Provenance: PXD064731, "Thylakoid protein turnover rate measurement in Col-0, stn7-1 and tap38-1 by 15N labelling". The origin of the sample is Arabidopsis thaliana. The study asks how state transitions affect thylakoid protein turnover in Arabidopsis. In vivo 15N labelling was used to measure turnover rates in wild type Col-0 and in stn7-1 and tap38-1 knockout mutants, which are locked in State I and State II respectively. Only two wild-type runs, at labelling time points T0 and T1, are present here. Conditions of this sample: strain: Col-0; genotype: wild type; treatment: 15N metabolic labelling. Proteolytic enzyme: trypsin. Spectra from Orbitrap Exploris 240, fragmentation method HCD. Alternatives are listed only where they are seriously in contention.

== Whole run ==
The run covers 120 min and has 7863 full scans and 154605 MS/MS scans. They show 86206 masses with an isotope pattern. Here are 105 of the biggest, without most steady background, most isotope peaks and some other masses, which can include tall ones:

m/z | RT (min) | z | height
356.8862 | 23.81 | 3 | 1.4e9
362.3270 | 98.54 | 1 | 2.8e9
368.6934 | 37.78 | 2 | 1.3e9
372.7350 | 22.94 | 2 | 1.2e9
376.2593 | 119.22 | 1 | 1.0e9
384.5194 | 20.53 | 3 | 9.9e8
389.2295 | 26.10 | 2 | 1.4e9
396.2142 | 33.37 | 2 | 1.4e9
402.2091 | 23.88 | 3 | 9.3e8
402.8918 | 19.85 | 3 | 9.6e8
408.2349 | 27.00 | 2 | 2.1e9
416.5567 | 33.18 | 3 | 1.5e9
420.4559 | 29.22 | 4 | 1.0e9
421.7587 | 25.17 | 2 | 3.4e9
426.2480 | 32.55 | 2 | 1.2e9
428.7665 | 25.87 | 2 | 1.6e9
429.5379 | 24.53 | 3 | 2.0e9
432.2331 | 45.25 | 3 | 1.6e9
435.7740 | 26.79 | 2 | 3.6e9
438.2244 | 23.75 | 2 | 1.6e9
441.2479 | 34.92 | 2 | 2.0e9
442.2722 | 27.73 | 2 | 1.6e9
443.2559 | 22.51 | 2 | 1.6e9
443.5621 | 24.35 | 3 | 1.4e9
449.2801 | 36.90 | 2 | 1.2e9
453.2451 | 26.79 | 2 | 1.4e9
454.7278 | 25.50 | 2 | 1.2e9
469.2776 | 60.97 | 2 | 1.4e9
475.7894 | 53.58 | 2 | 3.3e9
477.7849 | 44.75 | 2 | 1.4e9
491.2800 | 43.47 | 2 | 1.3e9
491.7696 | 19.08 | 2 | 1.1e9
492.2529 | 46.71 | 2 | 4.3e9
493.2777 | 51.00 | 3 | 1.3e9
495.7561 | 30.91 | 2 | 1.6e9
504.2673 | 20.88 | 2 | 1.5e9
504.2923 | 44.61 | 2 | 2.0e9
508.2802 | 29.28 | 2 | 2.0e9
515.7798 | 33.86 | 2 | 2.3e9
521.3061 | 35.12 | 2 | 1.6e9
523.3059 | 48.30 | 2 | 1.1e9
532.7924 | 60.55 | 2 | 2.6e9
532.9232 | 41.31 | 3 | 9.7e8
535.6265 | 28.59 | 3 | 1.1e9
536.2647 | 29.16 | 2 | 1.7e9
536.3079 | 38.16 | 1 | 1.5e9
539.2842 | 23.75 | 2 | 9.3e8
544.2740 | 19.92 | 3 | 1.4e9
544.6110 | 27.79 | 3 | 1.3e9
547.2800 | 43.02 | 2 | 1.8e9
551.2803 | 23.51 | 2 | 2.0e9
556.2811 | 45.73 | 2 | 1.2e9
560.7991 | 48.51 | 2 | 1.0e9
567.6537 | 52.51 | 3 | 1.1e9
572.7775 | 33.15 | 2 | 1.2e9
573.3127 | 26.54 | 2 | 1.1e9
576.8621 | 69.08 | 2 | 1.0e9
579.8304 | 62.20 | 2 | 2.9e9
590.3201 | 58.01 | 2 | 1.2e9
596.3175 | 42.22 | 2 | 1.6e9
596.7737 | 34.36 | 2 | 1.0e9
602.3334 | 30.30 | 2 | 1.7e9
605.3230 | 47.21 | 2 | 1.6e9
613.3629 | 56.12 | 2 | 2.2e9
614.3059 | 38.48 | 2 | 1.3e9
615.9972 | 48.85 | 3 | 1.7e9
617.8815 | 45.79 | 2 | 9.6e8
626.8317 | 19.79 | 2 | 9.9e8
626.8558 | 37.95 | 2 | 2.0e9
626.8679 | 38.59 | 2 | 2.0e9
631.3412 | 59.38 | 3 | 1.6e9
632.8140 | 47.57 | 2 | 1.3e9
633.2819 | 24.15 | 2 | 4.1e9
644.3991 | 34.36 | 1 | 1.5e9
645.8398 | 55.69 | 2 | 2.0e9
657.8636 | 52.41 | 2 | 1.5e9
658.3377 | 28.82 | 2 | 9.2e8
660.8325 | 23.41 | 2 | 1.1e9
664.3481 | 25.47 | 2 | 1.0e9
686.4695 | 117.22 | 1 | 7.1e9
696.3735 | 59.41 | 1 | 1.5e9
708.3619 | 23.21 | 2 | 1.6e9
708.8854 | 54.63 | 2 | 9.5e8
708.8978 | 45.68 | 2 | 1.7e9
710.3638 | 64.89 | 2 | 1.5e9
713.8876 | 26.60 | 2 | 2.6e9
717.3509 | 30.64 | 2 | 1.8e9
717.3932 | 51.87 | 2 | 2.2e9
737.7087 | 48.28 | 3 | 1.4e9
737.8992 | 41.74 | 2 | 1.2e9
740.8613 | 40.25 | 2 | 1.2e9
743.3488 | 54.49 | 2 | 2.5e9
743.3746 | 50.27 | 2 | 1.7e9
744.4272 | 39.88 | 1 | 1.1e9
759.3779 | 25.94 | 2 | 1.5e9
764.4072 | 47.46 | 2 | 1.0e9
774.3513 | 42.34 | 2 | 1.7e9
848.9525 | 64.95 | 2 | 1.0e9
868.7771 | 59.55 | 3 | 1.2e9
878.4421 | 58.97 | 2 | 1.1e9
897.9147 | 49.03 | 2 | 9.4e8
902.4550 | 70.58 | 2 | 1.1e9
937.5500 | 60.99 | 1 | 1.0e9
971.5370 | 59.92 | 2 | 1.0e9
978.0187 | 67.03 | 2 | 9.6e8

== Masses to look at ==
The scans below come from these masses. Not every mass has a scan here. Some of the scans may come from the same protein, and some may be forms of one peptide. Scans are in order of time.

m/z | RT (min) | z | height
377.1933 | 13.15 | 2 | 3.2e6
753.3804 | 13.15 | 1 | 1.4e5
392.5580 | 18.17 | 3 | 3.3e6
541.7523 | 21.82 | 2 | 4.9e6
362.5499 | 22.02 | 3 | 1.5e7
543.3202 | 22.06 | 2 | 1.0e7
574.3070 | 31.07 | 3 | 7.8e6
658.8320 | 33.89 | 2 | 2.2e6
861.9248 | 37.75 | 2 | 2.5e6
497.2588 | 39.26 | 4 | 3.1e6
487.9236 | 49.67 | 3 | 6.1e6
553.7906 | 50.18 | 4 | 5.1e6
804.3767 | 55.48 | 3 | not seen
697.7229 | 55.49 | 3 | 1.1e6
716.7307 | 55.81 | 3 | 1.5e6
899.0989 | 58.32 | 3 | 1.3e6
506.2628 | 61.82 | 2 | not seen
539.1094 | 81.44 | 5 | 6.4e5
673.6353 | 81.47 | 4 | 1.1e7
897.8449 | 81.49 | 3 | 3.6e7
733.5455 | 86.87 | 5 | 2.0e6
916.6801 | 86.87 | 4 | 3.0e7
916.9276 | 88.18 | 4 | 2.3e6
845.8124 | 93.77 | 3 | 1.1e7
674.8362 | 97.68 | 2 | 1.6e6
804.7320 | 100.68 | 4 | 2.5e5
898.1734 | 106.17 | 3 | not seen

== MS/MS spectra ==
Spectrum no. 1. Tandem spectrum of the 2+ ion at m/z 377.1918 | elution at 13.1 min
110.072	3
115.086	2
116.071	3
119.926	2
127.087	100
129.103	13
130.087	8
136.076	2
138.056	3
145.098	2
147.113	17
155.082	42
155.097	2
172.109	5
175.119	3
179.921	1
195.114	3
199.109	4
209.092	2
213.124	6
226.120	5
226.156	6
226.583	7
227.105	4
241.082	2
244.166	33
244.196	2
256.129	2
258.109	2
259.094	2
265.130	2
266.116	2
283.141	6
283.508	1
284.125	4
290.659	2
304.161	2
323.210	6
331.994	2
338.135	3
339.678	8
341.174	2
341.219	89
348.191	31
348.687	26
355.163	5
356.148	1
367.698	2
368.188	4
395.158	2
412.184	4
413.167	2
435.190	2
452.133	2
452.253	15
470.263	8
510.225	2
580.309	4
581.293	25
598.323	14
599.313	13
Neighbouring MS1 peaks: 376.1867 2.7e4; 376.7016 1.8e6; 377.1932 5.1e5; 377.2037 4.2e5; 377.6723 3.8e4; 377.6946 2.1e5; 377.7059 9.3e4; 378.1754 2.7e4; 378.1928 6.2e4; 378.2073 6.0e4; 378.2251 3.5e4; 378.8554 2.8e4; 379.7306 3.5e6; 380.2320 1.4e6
Match: GPQEPPK picked at isotope +1
Match probability: 85%
Other candidates: another sequence or form (15%)
Protein: Photosystem I reaction center subunit VI-2, chloroplastic (PSAH2, Q9SUI6) (or a close relative)
What each peak is:
ion	m/z
a2	127.087
y1-18	129.103
y1-17	130.087
y1	147.113
b2	155.082
internal-PP	195.114
internal-EP-28	199.109
internal-EP-18	209.092
internal-PQ	226.120
y2-18	226.156
internal-EP	227.105
y2	244.166
internal-QE	258.109
b3-18	265.130
b3-17	266.116
b3	283.141
y5-18^2+	290.659
y3-18	323.210
y6-17^2+	339.678
y3	341.219
y6^2+	348.191
internal-PQE	355.163
prec-18^2+	367.698
prec-17^2+	368.188
b4-17	395.158
b4	412.184
y4-18	452.253
y4	470.263
y5-18	580.309
y5-17	581.293
y5	598.323

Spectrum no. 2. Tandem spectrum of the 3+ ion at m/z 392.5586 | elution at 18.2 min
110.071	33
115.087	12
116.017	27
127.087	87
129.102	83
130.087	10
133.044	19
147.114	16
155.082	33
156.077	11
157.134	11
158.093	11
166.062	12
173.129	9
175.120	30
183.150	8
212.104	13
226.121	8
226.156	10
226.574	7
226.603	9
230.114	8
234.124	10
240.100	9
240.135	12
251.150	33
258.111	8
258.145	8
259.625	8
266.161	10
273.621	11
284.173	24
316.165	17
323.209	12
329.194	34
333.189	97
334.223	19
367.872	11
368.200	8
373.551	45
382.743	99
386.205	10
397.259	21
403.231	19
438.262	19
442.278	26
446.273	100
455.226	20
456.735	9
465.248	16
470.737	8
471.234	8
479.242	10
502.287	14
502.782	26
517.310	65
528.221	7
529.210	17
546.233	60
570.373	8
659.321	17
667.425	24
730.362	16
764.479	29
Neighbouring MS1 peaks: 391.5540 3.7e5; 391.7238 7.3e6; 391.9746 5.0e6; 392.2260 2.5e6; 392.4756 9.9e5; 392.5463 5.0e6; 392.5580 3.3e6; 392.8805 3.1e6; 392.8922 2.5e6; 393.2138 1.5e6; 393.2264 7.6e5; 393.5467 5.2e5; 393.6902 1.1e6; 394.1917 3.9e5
Match: GPQEPPKLGPR
Match probability: 99%
Other candidates: n/a
Protein: Photosystem I reaction center subunit VI-2, chloroplastic (PSAH2, Q9SUI6) (or a close relative)
What each peak is:
ion	m/z
a2	127.087
b2	155.082
y1-17	158.093
y1	175.120
internal-PPK	323.209
y3	329.194
y10^3+	373.551
y7^2+	382.743
y8-18^2+	438.262
y4	442.278
y9-18^2+	502.287
y9-17^2+	502.782
y5	570.373
y6	667.425
y7	764.479
Probably mixed in: KEQC(+57.02)LALGTR (3+), giving b2 258.145, y3 333.189, b3 386.205, y4 446.273, y5 517.310, b4 546.233, b5 659.321

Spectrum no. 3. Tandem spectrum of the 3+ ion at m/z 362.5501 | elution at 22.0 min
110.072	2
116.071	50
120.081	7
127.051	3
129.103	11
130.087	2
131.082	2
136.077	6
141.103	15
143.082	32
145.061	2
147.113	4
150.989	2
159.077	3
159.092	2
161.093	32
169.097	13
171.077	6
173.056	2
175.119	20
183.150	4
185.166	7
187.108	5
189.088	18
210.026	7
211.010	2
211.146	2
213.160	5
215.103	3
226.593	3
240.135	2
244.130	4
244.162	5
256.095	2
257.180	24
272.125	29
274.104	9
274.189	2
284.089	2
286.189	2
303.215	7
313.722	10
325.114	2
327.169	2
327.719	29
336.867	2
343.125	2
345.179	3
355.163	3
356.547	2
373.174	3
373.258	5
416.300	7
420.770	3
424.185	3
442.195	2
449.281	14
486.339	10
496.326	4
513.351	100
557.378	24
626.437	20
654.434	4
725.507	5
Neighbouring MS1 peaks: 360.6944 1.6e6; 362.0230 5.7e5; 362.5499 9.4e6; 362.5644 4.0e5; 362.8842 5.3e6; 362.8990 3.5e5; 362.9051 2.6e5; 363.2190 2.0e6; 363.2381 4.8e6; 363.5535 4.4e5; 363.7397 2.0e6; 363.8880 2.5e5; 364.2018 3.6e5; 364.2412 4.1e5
Match: STGDVLPIKR
Match probability: 99%
Other candidates: n/a
Protein: Photosystem I reaction center subunit VI-2, chloroplastic (PSAH2, Q9SUI6)
What each peak is:
ion	m/z
internal-TG-28	131.082
internal-GD-28	145.061
internal-TG	159.077
a2	161.093
b2-18	171.077
internal-GD	173.056
y1	175.119
internal-LP-28	183.150
internal-VL-28	185.166
internal-DV-28	187.108
b2	189.088
internal-LP	211.146
internal-VL	213.160
internal-DV	215.103
internal-TGD-18	256.095
y4^2+	257.180
internal-GDV	272.125
internal-TGD	274.104
y2-17	286.189
y2	303.215
y5^2+	313.722
b4-18	343.125
prec-18^3+	356.547
internal-TGDV	373.174
y3	416.300
y7^2+	420.770
b5-18	442.195
y8^2+	449.281
y4-17	496.326
y4	513.351
y5	626.437
y6	725.507

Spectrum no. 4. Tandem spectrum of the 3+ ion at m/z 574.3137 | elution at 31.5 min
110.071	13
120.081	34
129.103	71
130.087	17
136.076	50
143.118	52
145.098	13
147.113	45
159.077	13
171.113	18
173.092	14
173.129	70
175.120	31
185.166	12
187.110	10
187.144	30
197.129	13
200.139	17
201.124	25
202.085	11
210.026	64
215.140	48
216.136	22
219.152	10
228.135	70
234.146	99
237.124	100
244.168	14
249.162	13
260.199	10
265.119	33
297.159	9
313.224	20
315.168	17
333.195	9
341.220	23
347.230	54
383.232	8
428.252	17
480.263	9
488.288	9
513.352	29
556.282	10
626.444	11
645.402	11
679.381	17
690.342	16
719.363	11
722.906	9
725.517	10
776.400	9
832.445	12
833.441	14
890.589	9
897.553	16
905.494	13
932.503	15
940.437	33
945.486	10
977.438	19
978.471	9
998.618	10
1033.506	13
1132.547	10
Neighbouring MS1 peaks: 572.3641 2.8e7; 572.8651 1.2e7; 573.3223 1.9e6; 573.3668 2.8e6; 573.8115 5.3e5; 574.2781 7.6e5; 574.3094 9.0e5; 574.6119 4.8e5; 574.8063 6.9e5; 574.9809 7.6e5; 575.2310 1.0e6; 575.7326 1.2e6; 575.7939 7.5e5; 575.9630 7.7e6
Relative to scan 3, the neutral mass is about 635.29 Da heavier. Recurring here: that scan's y1, y4, y5 and y6.
Match: TYVSANSTGDVLPIKR
Match probability: 95%
Other candidates: n/a
Protein: Photosystem I reaction center subunit VI-2, chloroplastic (PSAH2, Q9SUI6)
What each peak is:
ion	m/z
immonium Y	136.076
y1	175.120
y3-17^2+	200.139
a2	237.124
b2	265.119
y4	513.352
y5	626.444
y13^2+	679.381
y6	725.517
y8	897.553
y9	998.618

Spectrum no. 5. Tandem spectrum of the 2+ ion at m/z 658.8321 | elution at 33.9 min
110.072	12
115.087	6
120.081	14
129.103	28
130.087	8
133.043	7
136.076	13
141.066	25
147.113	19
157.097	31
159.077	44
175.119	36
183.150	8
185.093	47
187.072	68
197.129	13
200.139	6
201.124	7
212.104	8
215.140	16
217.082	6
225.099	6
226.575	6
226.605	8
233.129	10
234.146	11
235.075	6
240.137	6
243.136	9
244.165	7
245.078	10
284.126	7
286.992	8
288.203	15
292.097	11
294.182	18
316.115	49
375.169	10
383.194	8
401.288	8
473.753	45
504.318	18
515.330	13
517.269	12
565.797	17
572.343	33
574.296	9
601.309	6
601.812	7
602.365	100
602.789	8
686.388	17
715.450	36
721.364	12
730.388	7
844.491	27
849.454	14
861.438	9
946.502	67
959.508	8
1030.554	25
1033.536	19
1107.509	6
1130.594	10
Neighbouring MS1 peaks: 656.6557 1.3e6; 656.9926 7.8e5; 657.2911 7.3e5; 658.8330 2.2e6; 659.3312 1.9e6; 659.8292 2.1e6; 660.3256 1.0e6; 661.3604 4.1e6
Match: DAPSPYNPLQSK
Match probability: 99%
Other candidates: n/a
Protein: Photosystem I reaction center subunit VI-2, chloroplastic (PSAH2, Q9SUI6) (or a close relative)
What each peak is:
ion	m/z
y1-18	129.103
y1-17	130.087
immonium Y	136.076
y1	147.113
a2	159.077
b2	187.072
y2	234.146
b3	284.126
internal-PYN	375.169
y8^2+	473.753
y9^2+	517.269
y10^2+	565.797
y5	572.343
y11^2+	601.309
y11^2+ isotope	601.812
y6	686.388
y7	849.454
y8	946.502
y9	1033.536
y10	1130.594

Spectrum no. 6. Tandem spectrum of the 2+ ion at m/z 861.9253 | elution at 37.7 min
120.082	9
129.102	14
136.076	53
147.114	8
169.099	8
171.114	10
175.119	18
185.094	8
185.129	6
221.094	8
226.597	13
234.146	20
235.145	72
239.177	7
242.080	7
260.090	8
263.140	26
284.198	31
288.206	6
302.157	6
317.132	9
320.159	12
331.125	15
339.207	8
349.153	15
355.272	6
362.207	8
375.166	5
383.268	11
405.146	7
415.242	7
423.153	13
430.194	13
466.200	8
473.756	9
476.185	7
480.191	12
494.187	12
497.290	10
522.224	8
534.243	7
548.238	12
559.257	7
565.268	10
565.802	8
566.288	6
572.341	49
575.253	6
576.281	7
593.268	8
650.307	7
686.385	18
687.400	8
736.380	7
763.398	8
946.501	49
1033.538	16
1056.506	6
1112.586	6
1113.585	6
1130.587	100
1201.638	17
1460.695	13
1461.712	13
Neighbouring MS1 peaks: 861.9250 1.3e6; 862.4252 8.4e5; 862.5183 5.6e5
Relative to scan 5, the neutral mass is about 406.19 Da heavier. Recurring here: that scan's y2, y5, y6, y8, y8^2+, y9, y10 and y10^2+. Moved by the same mass: that scan's b2 to 593.268 (b6 here).
Match: VYGSDAPSPYNPLQSK
Match probability: 99%
Other candidates: n/a
Protein: Photosystem I reaction center subunit VI-2, chloroplastic (PSAH2, Q9SUI6) (or a close relative)
What each peak is:
ion	m/z
y1-18	129.102
immonium Y	136.076
y1	147.114
internal-AP	169.099
internal-PS	185.094
internal-YG	221.094
y2	234.146
a2	235.145
internal-GSD-18	242.080
internal-GSD	260.090
b2	263.140
b3-18	302.157
b3	320.159
internal-GSDA	331.125
internal-PLQ	339.207
y3	362.207
internal-PYN	375.166
internal-YGSD	423.153
y8^2+	473.756
b5	522.224
internal-PSPYN	559.257
a6	565.268
y10^2+	565.802
y5	572.341
b6-18	575.253
b6	593.268
y12-17^2+	650.307
y6	686.385
y8	946.501
y9	1033.538
y10-18	1112.586
y10-17	1113.585
y10	1130.587
y11	1201.638
y14	1460.695

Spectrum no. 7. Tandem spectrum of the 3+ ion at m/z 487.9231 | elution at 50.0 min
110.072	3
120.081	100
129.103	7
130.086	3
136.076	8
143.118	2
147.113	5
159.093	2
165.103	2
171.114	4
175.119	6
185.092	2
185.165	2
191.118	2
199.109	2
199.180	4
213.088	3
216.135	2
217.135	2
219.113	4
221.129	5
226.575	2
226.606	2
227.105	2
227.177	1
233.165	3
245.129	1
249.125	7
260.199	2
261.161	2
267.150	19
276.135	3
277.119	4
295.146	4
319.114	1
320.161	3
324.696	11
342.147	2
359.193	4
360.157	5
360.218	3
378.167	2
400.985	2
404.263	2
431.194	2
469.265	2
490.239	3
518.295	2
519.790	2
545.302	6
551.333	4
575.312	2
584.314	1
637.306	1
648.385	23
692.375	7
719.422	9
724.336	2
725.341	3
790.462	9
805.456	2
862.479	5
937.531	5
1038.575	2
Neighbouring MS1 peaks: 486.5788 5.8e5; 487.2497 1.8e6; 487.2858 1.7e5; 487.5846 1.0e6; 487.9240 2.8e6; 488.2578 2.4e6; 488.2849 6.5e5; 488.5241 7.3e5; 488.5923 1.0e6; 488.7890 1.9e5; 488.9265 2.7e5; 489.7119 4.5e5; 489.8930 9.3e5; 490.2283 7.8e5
Match: FFETFAAPFTKR
Match probability: 99%
Other candidates: n/a
Protein: Photosystem I reaction center subunit VI-2, chloroplastic (PSAH2, Q9SUI6) (or a close relative)
What each peak is:
ion	m/z
immonium F	120.081
y1	175.119
internal-FA-28	191.118
internal-PF-28	217.135
internal-FA	219.113
internal-TF-28	221.129
internal-PF	245.129
internal-TF	249.125
a2	267.150
internal-FE	277.119
b2	295.146
internal-TFA	320.161
y5^2+	324.696
internal-FET-18	360.157
y6^2+	360.218
internal-FET	378.167
y3	404.263
y8^2+	469.265
y9^2+	519.790
y4	551.333
y10-18^2+	575.312
y10^2+	584.314
y5	648.385
y6	719.422
y7	790.462
y8	937.531
y9	1038.575

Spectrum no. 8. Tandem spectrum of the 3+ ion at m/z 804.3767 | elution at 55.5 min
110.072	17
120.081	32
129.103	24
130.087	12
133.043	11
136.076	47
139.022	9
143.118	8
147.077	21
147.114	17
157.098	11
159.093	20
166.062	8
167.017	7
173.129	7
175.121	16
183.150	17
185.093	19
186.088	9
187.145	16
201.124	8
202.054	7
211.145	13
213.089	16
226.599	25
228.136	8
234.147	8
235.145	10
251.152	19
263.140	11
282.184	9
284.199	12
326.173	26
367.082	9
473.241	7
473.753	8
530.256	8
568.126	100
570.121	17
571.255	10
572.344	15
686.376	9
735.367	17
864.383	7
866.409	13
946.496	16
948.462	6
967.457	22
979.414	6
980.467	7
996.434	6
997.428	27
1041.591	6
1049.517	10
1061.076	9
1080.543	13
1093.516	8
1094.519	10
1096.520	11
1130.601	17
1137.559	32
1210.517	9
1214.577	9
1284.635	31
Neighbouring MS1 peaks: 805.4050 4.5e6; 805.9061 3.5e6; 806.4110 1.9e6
Compared with scan 6, this peptide measures about 688.27 Da heavier. The peaks in common include that scan's y1, y2, y5, y6, y8, y8^2+ and y10. Moved by the same mass: scan 6's b5 to 1210.517 (b11 here).
Match: TTGQWDVYGSDAPSPYNPLQSK
Match probability: 90%
Other candidates: n/a
Protein: Photosystem I reaction center subunit VI-2, chloroplastic (PSAH2, Q9SUI6) (or a close relative)
What each peak is:
ion	m/z
y1-18	129.103
y1-17	130.087
immonium Y	136.076
y1	147.114
immonium W	159.093
b2-18	185.093
y2	234.147
y8^2+	473.753
y5	572.344
y6	686.376
y8	946.496
y20-17^2+	1096.520
y10	1130.601
b11	1210.517

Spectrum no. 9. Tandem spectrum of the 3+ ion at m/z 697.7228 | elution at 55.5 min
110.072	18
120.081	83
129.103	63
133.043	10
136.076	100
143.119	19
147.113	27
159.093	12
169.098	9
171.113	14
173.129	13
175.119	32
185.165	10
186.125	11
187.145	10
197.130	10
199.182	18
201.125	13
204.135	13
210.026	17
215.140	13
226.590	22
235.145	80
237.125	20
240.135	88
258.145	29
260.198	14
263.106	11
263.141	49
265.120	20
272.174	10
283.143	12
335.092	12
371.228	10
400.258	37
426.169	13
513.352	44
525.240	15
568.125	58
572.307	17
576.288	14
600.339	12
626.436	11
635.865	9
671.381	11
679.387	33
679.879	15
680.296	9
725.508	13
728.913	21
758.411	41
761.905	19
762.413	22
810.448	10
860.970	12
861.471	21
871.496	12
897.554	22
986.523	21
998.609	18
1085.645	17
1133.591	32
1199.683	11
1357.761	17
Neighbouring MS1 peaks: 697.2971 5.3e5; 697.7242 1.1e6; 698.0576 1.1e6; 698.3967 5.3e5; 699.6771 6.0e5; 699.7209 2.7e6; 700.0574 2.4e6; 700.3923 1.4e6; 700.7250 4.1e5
Relative to scan 4, this peptide measures about 370.23 Da heavier. Recurring here: that scan's y1, y4, y5, y6, y8, y9 and y13^2+.
Match: GSLLTYVSANSTGDVLPIKR
Match probability: 99%
Other candidates: n/a
Protein: Photosystem I reaction center subunit VI-2, chloroplastic (PSAH2, Q9SUI6)
What each peak is:
ion	m/z
immonium Y	136.076
y1	175.119
b3-18	240.135
b3	258.145
b4	371.228
y4	513.352
y11^2+	600.339
y5	626.436
y12^2+	635.865
y13^2+	679.387
y6	725.508
y14^2+	728.913
y15^2+	810.448
y16^2+	860.970
y16^2+ isotope	861.471
y8	897.554
y9	998.609
y10	1085.645
y11	1199.683
y13	1357.761

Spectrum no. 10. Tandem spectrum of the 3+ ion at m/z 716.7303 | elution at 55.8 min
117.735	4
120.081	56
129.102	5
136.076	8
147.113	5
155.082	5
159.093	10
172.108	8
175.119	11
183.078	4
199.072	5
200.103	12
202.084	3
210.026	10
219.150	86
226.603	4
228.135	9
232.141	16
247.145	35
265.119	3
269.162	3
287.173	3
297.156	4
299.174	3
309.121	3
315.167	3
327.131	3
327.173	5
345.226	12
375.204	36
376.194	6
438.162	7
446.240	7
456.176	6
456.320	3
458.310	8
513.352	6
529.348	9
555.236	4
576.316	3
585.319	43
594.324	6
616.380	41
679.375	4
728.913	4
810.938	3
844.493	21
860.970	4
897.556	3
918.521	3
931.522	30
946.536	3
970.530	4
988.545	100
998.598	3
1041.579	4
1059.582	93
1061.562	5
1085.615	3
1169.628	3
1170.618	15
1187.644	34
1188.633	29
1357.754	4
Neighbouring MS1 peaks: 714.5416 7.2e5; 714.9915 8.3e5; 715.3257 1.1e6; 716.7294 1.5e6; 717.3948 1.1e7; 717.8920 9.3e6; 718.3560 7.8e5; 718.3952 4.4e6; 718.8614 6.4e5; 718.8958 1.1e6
Relative to scan 9, the neutral mass is about 57.02 Da heavier. The peaks in common include scan 9's y1, y4, y8, y9, y13, y13^2+, y14^2+ and y16^2+. Shifted by that mass: that scan's b3 to 315.167 (b4 here).
Match: GGSLLTYVSANSTGDVLPIKR
Match probability: 90%
Other candidates: n/a
Protein: Photosystem I reaction center subunit VI-2, chloroplastic (PSAH2, Q9SUI6)
What each peak is:
ion	m/z
immonium Y	136.076
y1	175.119
b3	202.084
a4	287.173
b4-18	297.156
b4	315.167
y4	513.352
y13^2+	679.375
y14^2+	728.913
y16^2+	860.970
y8	897.556
y9	998.598
y13	1357.754

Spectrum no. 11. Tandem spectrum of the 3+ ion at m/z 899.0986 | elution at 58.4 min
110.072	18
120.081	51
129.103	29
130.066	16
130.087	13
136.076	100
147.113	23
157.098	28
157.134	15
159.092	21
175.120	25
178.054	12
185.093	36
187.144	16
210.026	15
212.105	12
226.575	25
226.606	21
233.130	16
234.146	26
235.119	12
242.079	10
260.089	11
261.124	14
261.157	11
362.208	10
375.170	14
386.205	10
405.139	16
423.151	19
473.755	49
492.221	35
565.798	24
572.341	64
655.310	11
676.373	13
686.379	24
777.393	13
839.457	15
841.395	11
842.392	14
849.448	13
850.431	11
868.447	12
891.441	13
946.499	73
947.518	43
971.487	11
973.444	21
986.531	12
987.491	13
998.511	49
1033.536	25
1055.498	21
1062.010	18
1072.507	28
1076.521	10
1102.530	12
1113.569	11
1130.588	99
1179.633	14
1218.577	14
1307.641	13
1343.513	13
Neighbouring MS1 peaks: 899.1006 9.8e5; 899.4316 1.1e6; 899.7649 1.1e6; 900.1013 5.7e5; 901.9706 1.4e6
Against scan 8, the neutral mass is about 284.17 Da heavier. Recurring here: scan 8's y1, y2, y5, y6, y8, y8^2+ and y10.
Match: LGNTTGQWDVYGSDAPSPYNPLQSK
Match probability: 99%
Other candidates: n/a
Protein: Photosystem I reaction center subunit VI-2, chloroplastic (PSAH2, Q9SUI6) (or a close relative)
What each peak is:
ion	m/z
y1-18	129.103
y1-17	130.087
immonium Y	136.076
y1	147.113
internal-PS-28	157.098
immonium W	159.092
internal-PS	185.093
internal-NP	212.105
internal-PY-28	233.130
y2	234.146
internal-GSD-18	242.079
internal-GSD	260.089
internal-PY	261.124
y3	362.208
internal-PYN	375.170
b4	386.205
internal-YGSD	423.151
y8^2+	473.755
y10^2+	565.798
y5	572.341
b7-17	655.310
y6	686.379
b8-17	841.395
y23^3+	842.392
y7	849.448
y8	946.499
b9	973.444
y9	1033.536
b10-17	1055.498
b10	1072.507
y19^2+	1076.521
y10-17	1113.569
y10	1130.588

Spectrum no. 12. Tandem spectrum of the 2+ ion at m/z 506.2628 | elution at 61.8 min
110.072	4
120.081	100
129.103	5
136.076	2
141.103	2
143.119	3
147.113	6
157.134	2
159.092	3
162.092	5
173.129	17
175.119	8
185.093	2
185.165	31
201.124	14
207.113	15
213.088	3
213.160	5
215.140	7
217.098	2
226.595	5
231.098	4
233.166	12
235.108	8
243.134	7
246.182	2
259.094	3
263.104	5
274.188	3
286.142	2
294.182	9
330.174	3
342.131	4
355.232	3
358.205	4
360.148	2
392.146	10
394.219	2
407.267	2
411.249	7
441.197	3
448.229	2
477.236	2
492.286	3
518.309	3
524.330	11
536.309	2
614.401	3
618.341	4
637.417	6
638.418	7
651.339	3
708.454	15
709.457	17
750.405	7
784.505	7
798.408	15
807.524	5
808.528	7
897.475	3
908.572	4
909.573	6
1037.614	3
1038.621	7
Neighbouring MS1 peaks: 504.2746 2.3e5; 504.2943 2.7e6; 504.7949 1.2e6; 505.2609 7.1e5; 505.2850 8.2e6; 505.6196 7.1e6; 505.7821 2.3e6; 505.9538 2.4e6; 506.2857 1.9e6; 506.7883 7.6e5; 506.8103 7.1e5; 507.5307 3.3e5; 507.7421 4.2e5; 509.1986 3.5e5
Match: unknown

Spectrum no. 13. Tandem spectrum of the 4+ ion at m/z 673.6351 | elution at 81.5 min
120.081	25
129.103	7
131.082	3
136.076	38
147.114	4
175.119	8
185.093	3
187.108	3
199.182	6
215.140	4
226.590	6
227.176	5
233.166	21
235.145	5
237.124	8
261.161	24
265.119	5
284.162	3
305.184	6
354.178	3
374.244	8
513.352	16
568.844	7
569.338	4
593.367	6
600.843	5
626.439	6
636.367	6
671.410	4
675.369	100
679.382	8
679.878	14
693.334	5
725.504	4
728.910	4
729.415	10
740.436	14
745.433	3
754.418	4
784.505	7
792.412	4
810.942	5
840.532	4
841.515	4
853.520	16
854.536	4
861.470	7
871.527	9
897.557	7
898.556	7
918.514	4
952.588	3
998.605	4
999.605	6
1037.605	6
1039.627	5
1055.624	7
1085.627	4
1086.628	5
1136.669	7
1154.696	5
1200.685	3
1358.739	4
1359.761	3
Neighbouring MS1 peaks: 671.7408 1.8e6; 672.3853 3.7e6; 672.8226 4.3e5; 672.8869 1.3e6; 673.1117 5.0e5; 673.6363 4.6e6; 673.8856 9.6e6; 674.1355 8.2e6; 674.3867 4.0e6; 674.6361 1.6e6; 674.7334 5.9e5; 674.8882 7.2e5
Compared with scan 10, the neutral mass is about 543.34 Da heavier. Shared peaks include that scan's y1, y4, y8, y9, y13^2+ and y14^2+. Moved by the same mass: that scan's b3 to 745.433 (b8 here).
Match: FLILGGGSLLTYVSANSTGDVLPIKR
Match probability: 99%
Other candidates: n/a
Protein: Photosystem I reaction center subunit VI-2, chloroplastic (PSAH2, Q9SUI6)
What each peak is:
ion	m/z
immonium F	120.081
immonium Y	136.076
y1	175.119
a2	233.166
b2	261.161
b3	374.244
y4	513.352
y5	626.439
y13^2+	679.382
y13^2+ isotope	679.878
y6	725.504
y14^2+	728.910
b8	745.433
y7	840.532
y8	897.557
y8 isotope	898.556
y9	998.605
y10	1085.627
y10 isotope	1086.628

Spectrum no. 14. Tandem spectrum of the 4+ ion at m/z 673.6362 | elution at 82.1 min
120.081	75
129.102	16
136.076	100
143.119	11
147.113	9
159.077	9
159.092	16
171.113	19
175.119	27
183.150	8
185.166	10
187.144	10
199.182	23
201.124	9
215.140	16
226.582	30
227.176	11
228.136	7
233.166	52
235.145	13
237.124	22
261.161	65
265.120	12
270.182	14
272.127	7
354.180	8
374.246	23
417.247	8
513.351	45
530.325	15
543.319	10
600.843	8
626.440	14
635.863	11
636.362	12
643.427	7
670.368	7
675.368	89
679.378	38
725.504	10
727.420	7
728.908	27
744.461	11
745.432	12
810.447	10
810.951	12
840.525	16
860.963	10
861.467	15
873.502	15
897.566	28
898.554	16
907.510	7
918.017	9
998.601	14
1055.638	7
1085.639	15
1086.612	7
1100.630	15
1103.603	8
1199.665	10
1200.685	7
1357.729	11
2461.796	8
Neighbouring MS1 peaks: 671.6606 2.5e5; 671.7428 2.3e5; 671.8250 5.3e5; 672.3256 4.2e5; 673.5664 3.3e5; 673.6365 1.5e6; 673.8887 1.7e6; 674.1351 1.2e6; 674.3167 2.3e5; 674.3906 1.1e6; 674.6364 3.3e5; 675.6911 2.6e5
The same precursor as scan 13. Shared peaks include that scan's y5, y6, y7, y8, y9, y10, y13^2+ and y14^2+.
Match: FLILGGGSLLTYVSANSTGDVLPIKR
Match probability: 99%
Other candidates: n/a
Protein: Photosystem I reaction center subunit VI-2, chloroplastic (PSAH2, Q9SUI6)
What each peak is:
ion	m/z
immonium F	120.081
immonium Y	136.076
internal-LG-28	143.119
internal-SA	159.077
internal-LG	171.113
y1	175.119
internal-LT-28	187.144
internal-LI-28	199.182
internal-SL	201.124
internal-LT	215.140
internal-LI	227.176
internal-LGG	228.136
a2	233.166
internal-TY-28	237.124
b2	261.161
internal-TY	265.120
b3	374.246
y4	513.351
y10^2+	543.319
y5	626.440
y12^2+	635.863
y12^2+ isotope	636.362
y13-18^2+	670.368
y13^2+	679.378
y6	725.504
b8-18	727.420
y14^2+	728.908
b8	745.432
y15^2+	810.447
y15^2+ isotope	810.951
y7	840.525
y16^2+	860.963
y16^2+ isotope	861.467
y8	897.566
y9	998.601
y10	1085.639
y11	1199.665
y13	1357.729

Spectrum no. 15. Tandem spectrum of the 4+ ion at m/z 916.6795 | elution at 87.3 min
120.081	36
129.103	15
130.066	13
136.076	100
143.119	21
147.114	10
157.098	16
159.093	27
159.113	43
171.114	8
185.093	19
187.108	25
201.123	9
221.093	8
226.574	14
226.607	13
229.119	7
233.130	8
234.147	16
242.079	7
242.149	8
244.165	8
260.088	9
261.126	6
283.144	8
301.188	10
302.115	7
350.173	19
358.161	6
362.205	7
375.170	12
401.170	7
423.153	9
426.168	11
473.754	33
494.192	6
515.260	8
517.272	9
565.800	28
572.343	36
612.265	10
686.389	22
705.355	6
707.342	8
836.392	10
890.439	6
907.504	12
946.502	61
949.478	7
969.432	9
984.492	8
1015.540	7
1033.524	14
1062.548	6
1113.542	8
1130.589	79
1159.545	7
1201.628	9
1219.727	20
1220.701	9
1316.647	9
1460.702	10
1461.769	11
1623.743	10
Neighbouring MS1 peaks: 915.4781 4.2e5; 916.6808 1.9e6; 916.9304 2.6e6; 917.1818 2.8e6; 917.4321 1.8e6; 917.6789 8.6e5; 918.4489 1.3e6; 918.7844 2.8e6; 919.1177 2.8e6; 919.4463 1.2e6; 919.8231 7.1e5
Relative to scan 11, this peptide measures about 968.41 Da heavier. Shared peaks include that scan's y3, y5, y6, y8, y8^2+, y9, y10 and y10^2+.
Match: SVYFDLEDLGNTTGQWDVYGSDAPSPYNPLQSK
Match probability: 99%
Other candidates: n/a
Protein: Photosystem I reaction center subunit VI-2, chloroplastic (PSAH2, Q9SUI6) (or a close relative)
What each peak is:
ion	m/z
immonium F	120.081
y1-18	129.103
immonium Y	136.076
internal-LG-28	143.119
y1	147.114
internal-PS-28	157.098
immonium W	159.093
a2	159.113
internal-LG	171.114
internal-PS	185.093
b2	187.108
internal-DL-28	201.123
internal-YG	221.093
internal-DL	229.119
internal-PY-28	233.130
y2	234.147
internal-GSD-18	242.079
internal-LQ	242.149
internal-GSD	260.088
internal-PY	261.126
internal-WD	302.115
b3	350.173
internal-DLE	358.161
y3	362.205
internal-PYN	375.170
internal-YGSD	423.153
internal-YFD	426.168
y8^2+	473.754
y9^2+	517.272
y10^2+	565.800
y5	572.343
b5	612.265
y6	686.389
b6-18	707.342
b7-18	836.392
y8	946.502
b8	969.432
y9	1033.524
y10	1130.589
y11	1201.628
y12	1316.647
y14	1460.702

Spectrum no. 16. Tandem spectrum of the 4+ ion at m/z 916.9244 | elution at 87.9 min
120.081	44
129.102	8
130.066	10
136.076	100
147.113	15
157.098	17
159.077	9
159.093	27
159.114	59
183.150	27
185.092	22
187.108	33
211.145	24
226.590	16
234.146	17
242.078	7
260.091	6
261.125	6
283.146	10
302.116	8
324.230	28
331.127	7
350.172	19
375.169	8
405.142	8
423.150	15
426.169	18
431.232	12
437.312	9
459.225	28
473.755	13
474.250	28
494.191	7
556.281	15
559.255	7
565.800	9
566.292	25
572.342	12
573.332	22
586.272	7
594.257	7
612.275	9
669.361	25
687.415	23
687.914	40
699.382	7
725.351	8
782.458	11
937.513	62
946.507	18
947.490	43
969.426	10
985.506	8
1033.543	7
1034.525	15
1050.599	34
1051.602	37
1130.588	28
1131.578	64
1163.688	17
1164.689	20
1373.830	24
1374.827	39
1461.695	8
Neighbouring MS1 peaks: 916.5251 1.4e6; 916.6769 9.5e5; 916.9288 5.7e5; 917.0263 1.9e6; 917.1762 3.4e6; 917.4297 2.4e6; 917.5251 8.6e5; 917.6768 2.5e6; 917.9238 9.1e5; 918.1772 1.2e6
Against scan 15, the neutral mass is about 0.98 Da heavier. Shared peaks include that scan's b2, b3, b5, b8, y1 and y2. Moved by the same mass, divided by the ion's charge: that scan's y5 to 573.332, y8 to 947.490, y8^2+ to 474.250, y9 to 1034.525, y10 to 1131.578.
Match: SVYFDLEDLGNTTGQWDVYGSDAPSPYNPLQ(+0.98)SK
Match probability: 55%
Other candidates: SVYFDLEDLGNTTGQWDVYGSDAPSPYN(+0.98)PLQSK (25%); another sequence or form (20%)
Protein: Photosystem I reaction center subunit VI-2, chloroplastic (PSAH2, Q9SUI6) (or a close relative), if the peptide is right
What each peak is (top candidate):
ion	m/z
immonium F	120.081
y1-18	129.102
immonium Y	136.076
y1	147.113
internal-PS-28	157.098
internal-TG	159.077
immonium W	159.093
a2	159.114
internal-PL-28	183.150
internal-PS	185.092
b2	187.108
internal-PL	211.145
y2	234.146
internal-GSD-18	242.078
internal-GSD	260.091
internal-PY	261.125
internal-WD	302.116
internal-GSDA	331.127
b3	350.172
internal-PYN	375.169
internal-YFD	426.169
y8^2+	474.250
internal-PSPYN	559.255
y10^2+	566.292
y5	573.332
b5-18	594.257
b5	612.275
y6-18	669.361
b6	725.351
y8	947.490
b8	969.426
y9	1034.525
y10	1131.578
y14	1461.695

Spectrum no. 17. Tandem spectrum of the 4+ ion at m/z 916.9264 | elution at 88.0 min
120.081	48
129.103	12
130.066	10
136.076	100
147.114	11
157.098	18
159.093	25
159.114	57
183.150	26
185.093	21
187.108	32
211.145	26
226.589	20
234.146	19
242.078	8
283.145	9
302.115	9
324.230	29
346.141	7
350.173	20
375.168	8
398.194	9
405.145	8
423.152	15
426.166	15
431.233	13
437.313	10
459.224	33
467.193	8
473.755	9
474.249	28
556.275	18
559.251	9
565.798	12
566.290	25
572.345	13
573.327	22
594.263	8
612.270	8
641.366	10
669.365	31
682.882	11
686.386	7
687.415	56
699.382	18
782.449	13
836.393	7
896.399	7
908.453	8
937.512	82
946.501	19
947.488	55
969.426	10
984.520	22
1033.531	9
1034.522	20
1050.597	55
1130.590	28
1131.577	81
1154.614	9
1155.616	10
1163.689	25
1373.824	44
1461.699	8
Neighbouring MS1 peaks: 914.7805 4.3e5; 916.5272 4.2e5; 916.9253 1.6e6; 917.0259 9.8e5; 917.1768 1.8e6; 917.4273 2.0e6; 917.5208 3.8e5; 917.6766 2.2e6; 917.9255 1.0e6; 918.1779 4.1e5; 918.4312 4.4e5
Match: SVYFDLEDLGNTTGQWDVYGSDAPSPYNPLQ(+0.98)SK
Match probability: 20%
Other candidates: SVYFDLEDLGNTTGQWDVYGSDAPSPYNPLQSK picked at isotope +1 (15%); SVYFDLEDLGNTTGQWDVYGSDAPSPYN(+0.98)PLQSK (15%); another sequence or form (50%)
Protein: Photosystem I reaction center subunit VI-2, chloroplastic (PSAH2, Q9SUI6) (or a close relative), if the peptide is right
What each peak is (top candidate):
ion	m/z
immonium F	120.081
y1-18	129.103
immonium Y	136.076
y1	147.114
internal-PS-28	157.098
immonium W	159.093
a2	159.114
internal-PL-28	183.150
internal-PS	185.093
b2	187.108
internal-PL	211.145
y2	234.146
internal-WD	302.115
b3	350.173
internal-PYN	375.168
internal-YGSD	423.152
internal-YFD	426.166
y8^2+	474.249
internal-PSPYN	559.251
y10^2+	566.290
y5	573.327
b5-18	594.263
b5	612.270
y6-18	669.365
b7-18	836.393
y8	947.488
b8	969.426
y9	1034.522
y10	1131.577
y14	1461.699

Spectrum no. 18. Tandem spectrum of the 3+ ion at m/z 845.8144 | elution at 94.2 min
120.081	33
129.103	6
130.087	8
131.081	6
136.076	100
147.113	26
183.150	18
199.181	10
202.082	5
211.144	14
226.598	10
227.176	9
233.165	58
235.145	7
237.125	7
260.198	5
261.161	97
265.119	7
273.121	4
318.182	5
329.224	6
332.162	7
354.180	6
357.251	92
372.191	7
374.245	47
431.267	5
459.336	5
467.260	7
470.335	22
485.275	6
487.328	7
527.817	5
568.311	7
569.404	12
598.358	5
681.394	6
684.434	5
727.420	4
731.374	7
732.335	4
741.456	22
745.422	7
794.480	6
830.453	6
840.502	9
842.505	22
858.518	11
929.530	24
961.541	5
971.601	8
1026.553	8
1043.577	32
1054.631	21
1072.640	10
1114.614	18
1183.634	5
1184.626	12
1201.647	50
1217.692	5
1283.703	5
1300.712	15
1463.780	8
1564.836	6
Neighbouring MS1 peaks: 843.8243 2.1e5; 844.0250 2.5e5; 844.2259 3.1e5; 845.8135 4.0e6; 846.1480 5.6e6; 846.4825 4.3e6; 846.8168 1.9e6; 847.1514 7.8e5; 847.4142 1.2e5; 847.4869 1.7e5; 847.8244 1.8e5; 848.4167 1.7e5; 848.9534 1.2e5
Compared with scan 13, this peptide measures about 156.09 Da lighter. Shared peaks include that scan's b2, b3 and b8. Moved by the same mass: that scan's y6 to 569.404 (y5 here), y7 to 684.434 (y6 here), y8 to 741.456 (y7 here), y9 to 842.505 (y8 here), y10 to 929.530 (y9 here).
Match: FLILGGGSLLTYVSANSTGDVLPIK
Match probability: 99%
Other candidates: n/a
Protein: Photosystem I reaction center subunit VI-2, chloroplastic (PSAH2, Q9SUI6)
What each peak is:
ion	m/z
immonium F	120.081
y1-18	129.103
y1-17	130.087
immonium Y	136.076
y1	147.113
internal-LP-28	183.150
internal-LI-28	199.181
internal-NS	202.082
internal-LP	211.144
internal-LI	227.176
a2	233.165
internal-TY-28	237.125
y2	260.198
b2	261.161
internal-TY	265.119
internal-SAN	273.121
y3	357.251
internal-VSAN	372.191
b3	374.245
a4	459.336
y4	470.335
b4	487.328
y5	569.404
y6	684.434
b8-18	727.420
y7	741.456
b8	745.422
y16-18^2+	830.453
b9-18	840.502
y8	842.505
b9	858.518
y9	929.530
b10	971.601
y10-17	1026.553
y10	1043.577
b11-18	1054.631
b11	1072.640
y11	1114.614
y12-18	1183.634
y12-17	1184.626
y12	1201.647
b12-18	1217.692
y13-17	1283.703
y13	1300.712
y14	1463.780
y15	1564.836

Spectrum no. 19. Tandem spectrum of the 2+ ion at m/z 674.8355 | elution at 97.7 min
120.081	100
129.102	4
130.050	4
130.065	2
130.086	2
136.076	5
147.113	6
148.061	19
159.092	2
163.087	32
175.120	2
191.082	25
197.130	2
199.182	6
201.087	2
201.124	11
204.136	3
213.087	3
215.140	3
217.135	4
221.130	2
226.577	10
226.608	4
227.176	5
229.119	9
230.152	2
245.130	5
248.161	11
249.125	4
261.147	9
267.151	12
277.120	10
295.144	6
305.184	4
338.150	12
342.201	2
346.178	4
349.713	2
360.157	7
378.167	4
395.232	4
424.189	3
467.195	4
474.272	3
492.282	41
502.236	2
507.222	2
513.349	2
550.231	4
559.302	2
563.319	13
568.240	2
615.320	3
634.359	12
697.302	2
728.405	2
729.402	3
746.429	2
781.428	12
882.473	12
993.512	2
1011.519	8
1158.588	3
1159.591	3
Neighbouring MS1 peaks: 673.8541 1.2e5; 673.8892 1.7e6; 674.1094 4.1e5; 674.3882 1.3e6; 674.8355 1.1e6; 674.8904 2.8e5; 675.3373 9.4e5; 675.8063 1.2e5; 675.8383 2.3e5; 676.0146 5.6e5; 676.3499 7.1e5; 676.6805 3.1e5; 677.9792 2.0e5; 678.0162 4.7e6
Match: (+43.01)-FFETFAAPFTK
Match probability: 90%
Other candidates: n/a
Protein: Photosystem I reaction center subunit VI-2, chloroplastic (PSAH2, Q9SUI6) (or a close relative)
What each peak is:
ion	m/z
immonium F	120.081
y1-18	129.102
y1-17	130.086
y1	147.113
a1	163.087
b1	191.082
internal-PF-28	217.135
internal-TF-28	221.130
y2-18	230.152
internal-PF	245.130
y2	248.161
internal-TF	249.125
internal-FE	277.120
b2	338.150
internal-PFT	346.178
internal-FET-18	360.157
internal-FET	378.167
y3	395.232
b3	467.195
y4-18	474.272
y4	492.282
b4-18	550.231
y5	563.319
b4	568.240
y6	634.359
b5-18	697.302
y7	781.428
y8	882.473
y9-18	993.512
y9	1011.519
y10	1158.588
y10 isotope	1159.591

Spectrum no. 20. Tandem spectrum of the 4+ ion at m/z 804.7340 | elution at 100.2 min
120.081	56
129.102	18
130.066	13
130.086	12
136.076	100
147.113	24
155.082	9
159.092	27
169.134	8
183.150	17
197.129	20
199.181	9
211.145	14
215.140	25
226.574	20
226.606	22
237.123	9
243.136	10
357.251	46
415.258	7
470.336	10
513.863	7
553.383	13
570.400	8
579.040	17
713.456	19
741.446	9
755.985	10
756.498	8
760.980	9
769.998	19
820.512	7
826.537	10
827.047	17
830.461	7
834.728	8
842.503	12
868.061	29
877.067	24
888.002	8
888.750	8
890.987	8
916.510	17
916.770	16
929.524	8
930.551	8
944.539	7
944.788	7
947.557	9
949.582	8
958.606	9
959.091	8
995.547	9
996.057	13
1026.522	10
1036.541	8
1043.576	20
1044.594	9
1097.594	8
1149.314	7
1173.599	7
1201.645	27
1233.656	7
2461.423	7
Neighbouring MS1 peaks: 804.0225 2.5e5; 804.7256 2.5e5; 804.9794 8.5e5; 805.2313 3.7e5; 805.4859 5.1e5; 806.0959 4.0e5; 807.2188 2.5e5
Compared with scan 18, this peptide measures about 680.49 Da heavier. Recurring here: scan 18's y1, y3, y4, y7, y8, y9, y10 and y12.
Match: RGLLLKFLILGGGSLLTYVSANSTGDVLPIK
Match probability: 90%
Other candidates: n/a
Protein: Photosystem I reaction center subunit VI-2, chloroplastic (PSAH2, Q9SUI6)
What each peak is:
ion	m/z
immonium F	120.081
y1-18	129.102
y1-17	130.086
immonium Y	136.076
y1	147.113
internal-LP-28	183.150
internal-LT-18	197.129
internal-LP	211.145
internal-LT	215.140
y3	357.251
internal-SLLT	415.258
y4	470.336
b5	553.383
b14^2+	713.456
y7	741.446
b15^2+	769.998
b16^2+	826.537
y16-18^2+	830.461
y8	842.503
b17-18^2+	868.061
b17^2+	877.067
y9	929.524
b18-18^2+	949.582
y10	1043.576
y11-17	1097.594
y12	1201.645

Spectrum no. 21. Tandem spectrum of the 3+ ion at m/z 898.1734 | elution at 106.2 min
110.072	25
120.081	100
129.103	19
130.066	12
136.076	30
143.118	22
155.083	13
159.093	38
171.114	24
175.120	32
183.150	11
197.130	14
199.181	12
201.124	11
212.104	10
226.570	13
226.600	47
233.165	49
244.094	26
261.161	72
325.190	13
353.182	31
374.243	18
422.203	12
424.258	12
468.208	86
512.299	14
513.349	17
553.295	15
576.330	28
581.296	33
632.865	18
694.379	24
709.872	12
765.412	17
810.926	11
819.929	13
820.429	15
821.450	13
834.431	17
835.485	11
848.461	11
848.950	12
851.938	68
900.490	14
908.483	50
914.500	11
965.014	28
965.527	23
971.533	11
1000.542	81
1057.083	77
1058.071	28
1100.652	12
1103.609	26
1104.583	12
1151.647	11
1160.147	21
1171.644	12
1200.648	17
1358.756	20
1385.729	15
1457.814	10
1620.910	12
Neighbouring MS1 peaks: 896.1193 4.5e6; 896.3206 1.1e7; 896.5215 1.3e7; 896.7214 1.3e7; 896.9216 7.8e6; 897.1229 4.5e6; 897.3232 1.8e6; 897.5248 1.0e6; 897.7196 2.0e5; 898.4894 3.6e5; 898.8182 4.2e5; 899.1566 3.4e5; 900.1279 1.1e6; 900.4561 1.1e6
Compared with scan 14, the neutral mass is about 0.98 Da heavier. Recurring here: that scan's b2, b3, y1 and y4. Shifted by that mass, divided by the ion's charge: that scan's y11 to 1200.648, y15^2+ to 810.926.
Match: FLILGGGSLLTYVSAN(+0.98)STGDVLPIKR
Match probability: 65%
Other candidates: another sequence or form (35%)
Protein: Photosystem I reaction center subunit VI-2, chloroplastic (PSAH2, Q9SUI6), if the peptide is right
What each peak is:
ion	m/z
immonium F	120.081
immonium Y	136.076
y1	175.120
a2	233.165
b2	261.161
b3	374.243
y4	513.349
y15^2+	810.926
y18-18^2+	965.527
y22^2+	1103.609
y23^2+	1160.147
y11	1200.648
y14	1457.814

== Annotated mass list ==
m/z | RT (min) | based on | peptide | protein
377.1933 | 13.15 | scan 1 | GPQEPPK picked at isotope +1 | PSAH2 (or a close relative)
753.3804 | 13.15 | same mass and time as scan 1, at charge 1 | GPQEPPK picked at isotope +1 | PSAH2 (or a close relative)
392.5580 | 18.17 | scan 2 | GPQEPPKLGPR | PSAH2 (or a close relative)
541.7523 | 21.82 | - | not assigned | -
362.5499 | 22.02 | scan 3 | STGDVLPIKR | PSAH2
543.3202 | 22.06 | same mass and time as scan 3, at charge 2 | STGDVLPIKR | PSAH2
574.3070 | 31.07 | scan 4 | TYVSANSTGDVLPIKR | PSAH2
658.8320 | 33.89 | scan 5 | DAPSPYNPLQSK | PSAH2 (or a close relative)
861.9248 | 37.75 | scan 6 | VYGSDAPSPYNPLQSK | PSAH2 (or a close relative)
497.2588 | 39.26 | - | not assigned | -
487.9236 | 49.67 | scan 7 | FFETFAAPFTKR | PSAH2 (or a close relative)
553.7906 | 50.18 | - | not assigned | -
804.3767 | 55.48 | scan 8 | TTGQWDVYGSDAPSPYNPLQSK | PSAH2 (or a close relative)
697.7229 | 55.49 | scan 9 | GSLLTYVSANSTGDVLPIKR | PSAH2
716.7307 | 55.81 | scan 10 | GGSLLTYVSANSTGDVLPIKR | PSAH2
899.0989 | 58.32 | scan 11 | LGNTTGQWDVYGSDAPSPYNPLQSK | PSAH2 (or a close relative)
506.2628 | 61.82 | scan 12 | not assigned | -
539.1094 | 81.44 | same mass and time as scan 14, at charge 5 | FLILGGGSLLTYVSANSTGDVLPIKR | PSAH2
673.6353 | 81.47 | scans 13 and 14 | FLILGGGSLLTYVSANSTGDVLPIKR | PSAH2
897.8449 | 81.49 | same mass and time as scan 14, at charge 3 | FLILGGGSLLTYVSANSTGDVLPIKR | PSAH2
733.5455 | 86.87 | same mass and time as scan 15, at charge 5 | SVYFDLEDLGNTTGQWDVYGSDAPSPYNPLQSK | PSAH2 (or a close relative)
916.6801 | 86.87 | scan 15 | SVYFDLEDLGNTTGQWDVYGSDAPSPYNPLQSK | PSAH2 (or a close relative)
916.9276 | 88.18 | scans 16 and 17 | SVYFDLEDLGNTTGQWDVYGSDAPSPYNPLQ(+0.98)SK (uncertain) | PSAH2 (or a close relative), if the peptide is right
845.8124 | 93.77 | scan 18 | FLILGGGSLLTYVSANSTGDVLPIK | PSAH2
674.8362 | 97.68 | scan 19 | (+43.01)-FFETFAAPFTK | PSAH2 (or a close relative)
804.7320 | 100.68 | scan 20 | RGLLLKFLILGGGSLLTYVSANSTGDVLPIK | PSAH2
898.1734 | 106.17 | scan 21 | FLILGGGSLLTYVSAN(+0.98)STGDVLPIKR (uncertain) | PSAH2, if the peptide is right

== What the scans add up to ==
- Scans 1, 2, 3, 4, 5, 6, 7, 8, 9, 10, 11, 13, 14, 15, 18, 19 and 20: 16 peptides of Photosystem I reaction center subunit VI-2, chloroplastic (PSAH2, Q9SUI6). These scans cover residues 56-142 of its 145 residues. 9 of the peptides could also come from a close relative. Scans 16, 17 and 21 may belong here too.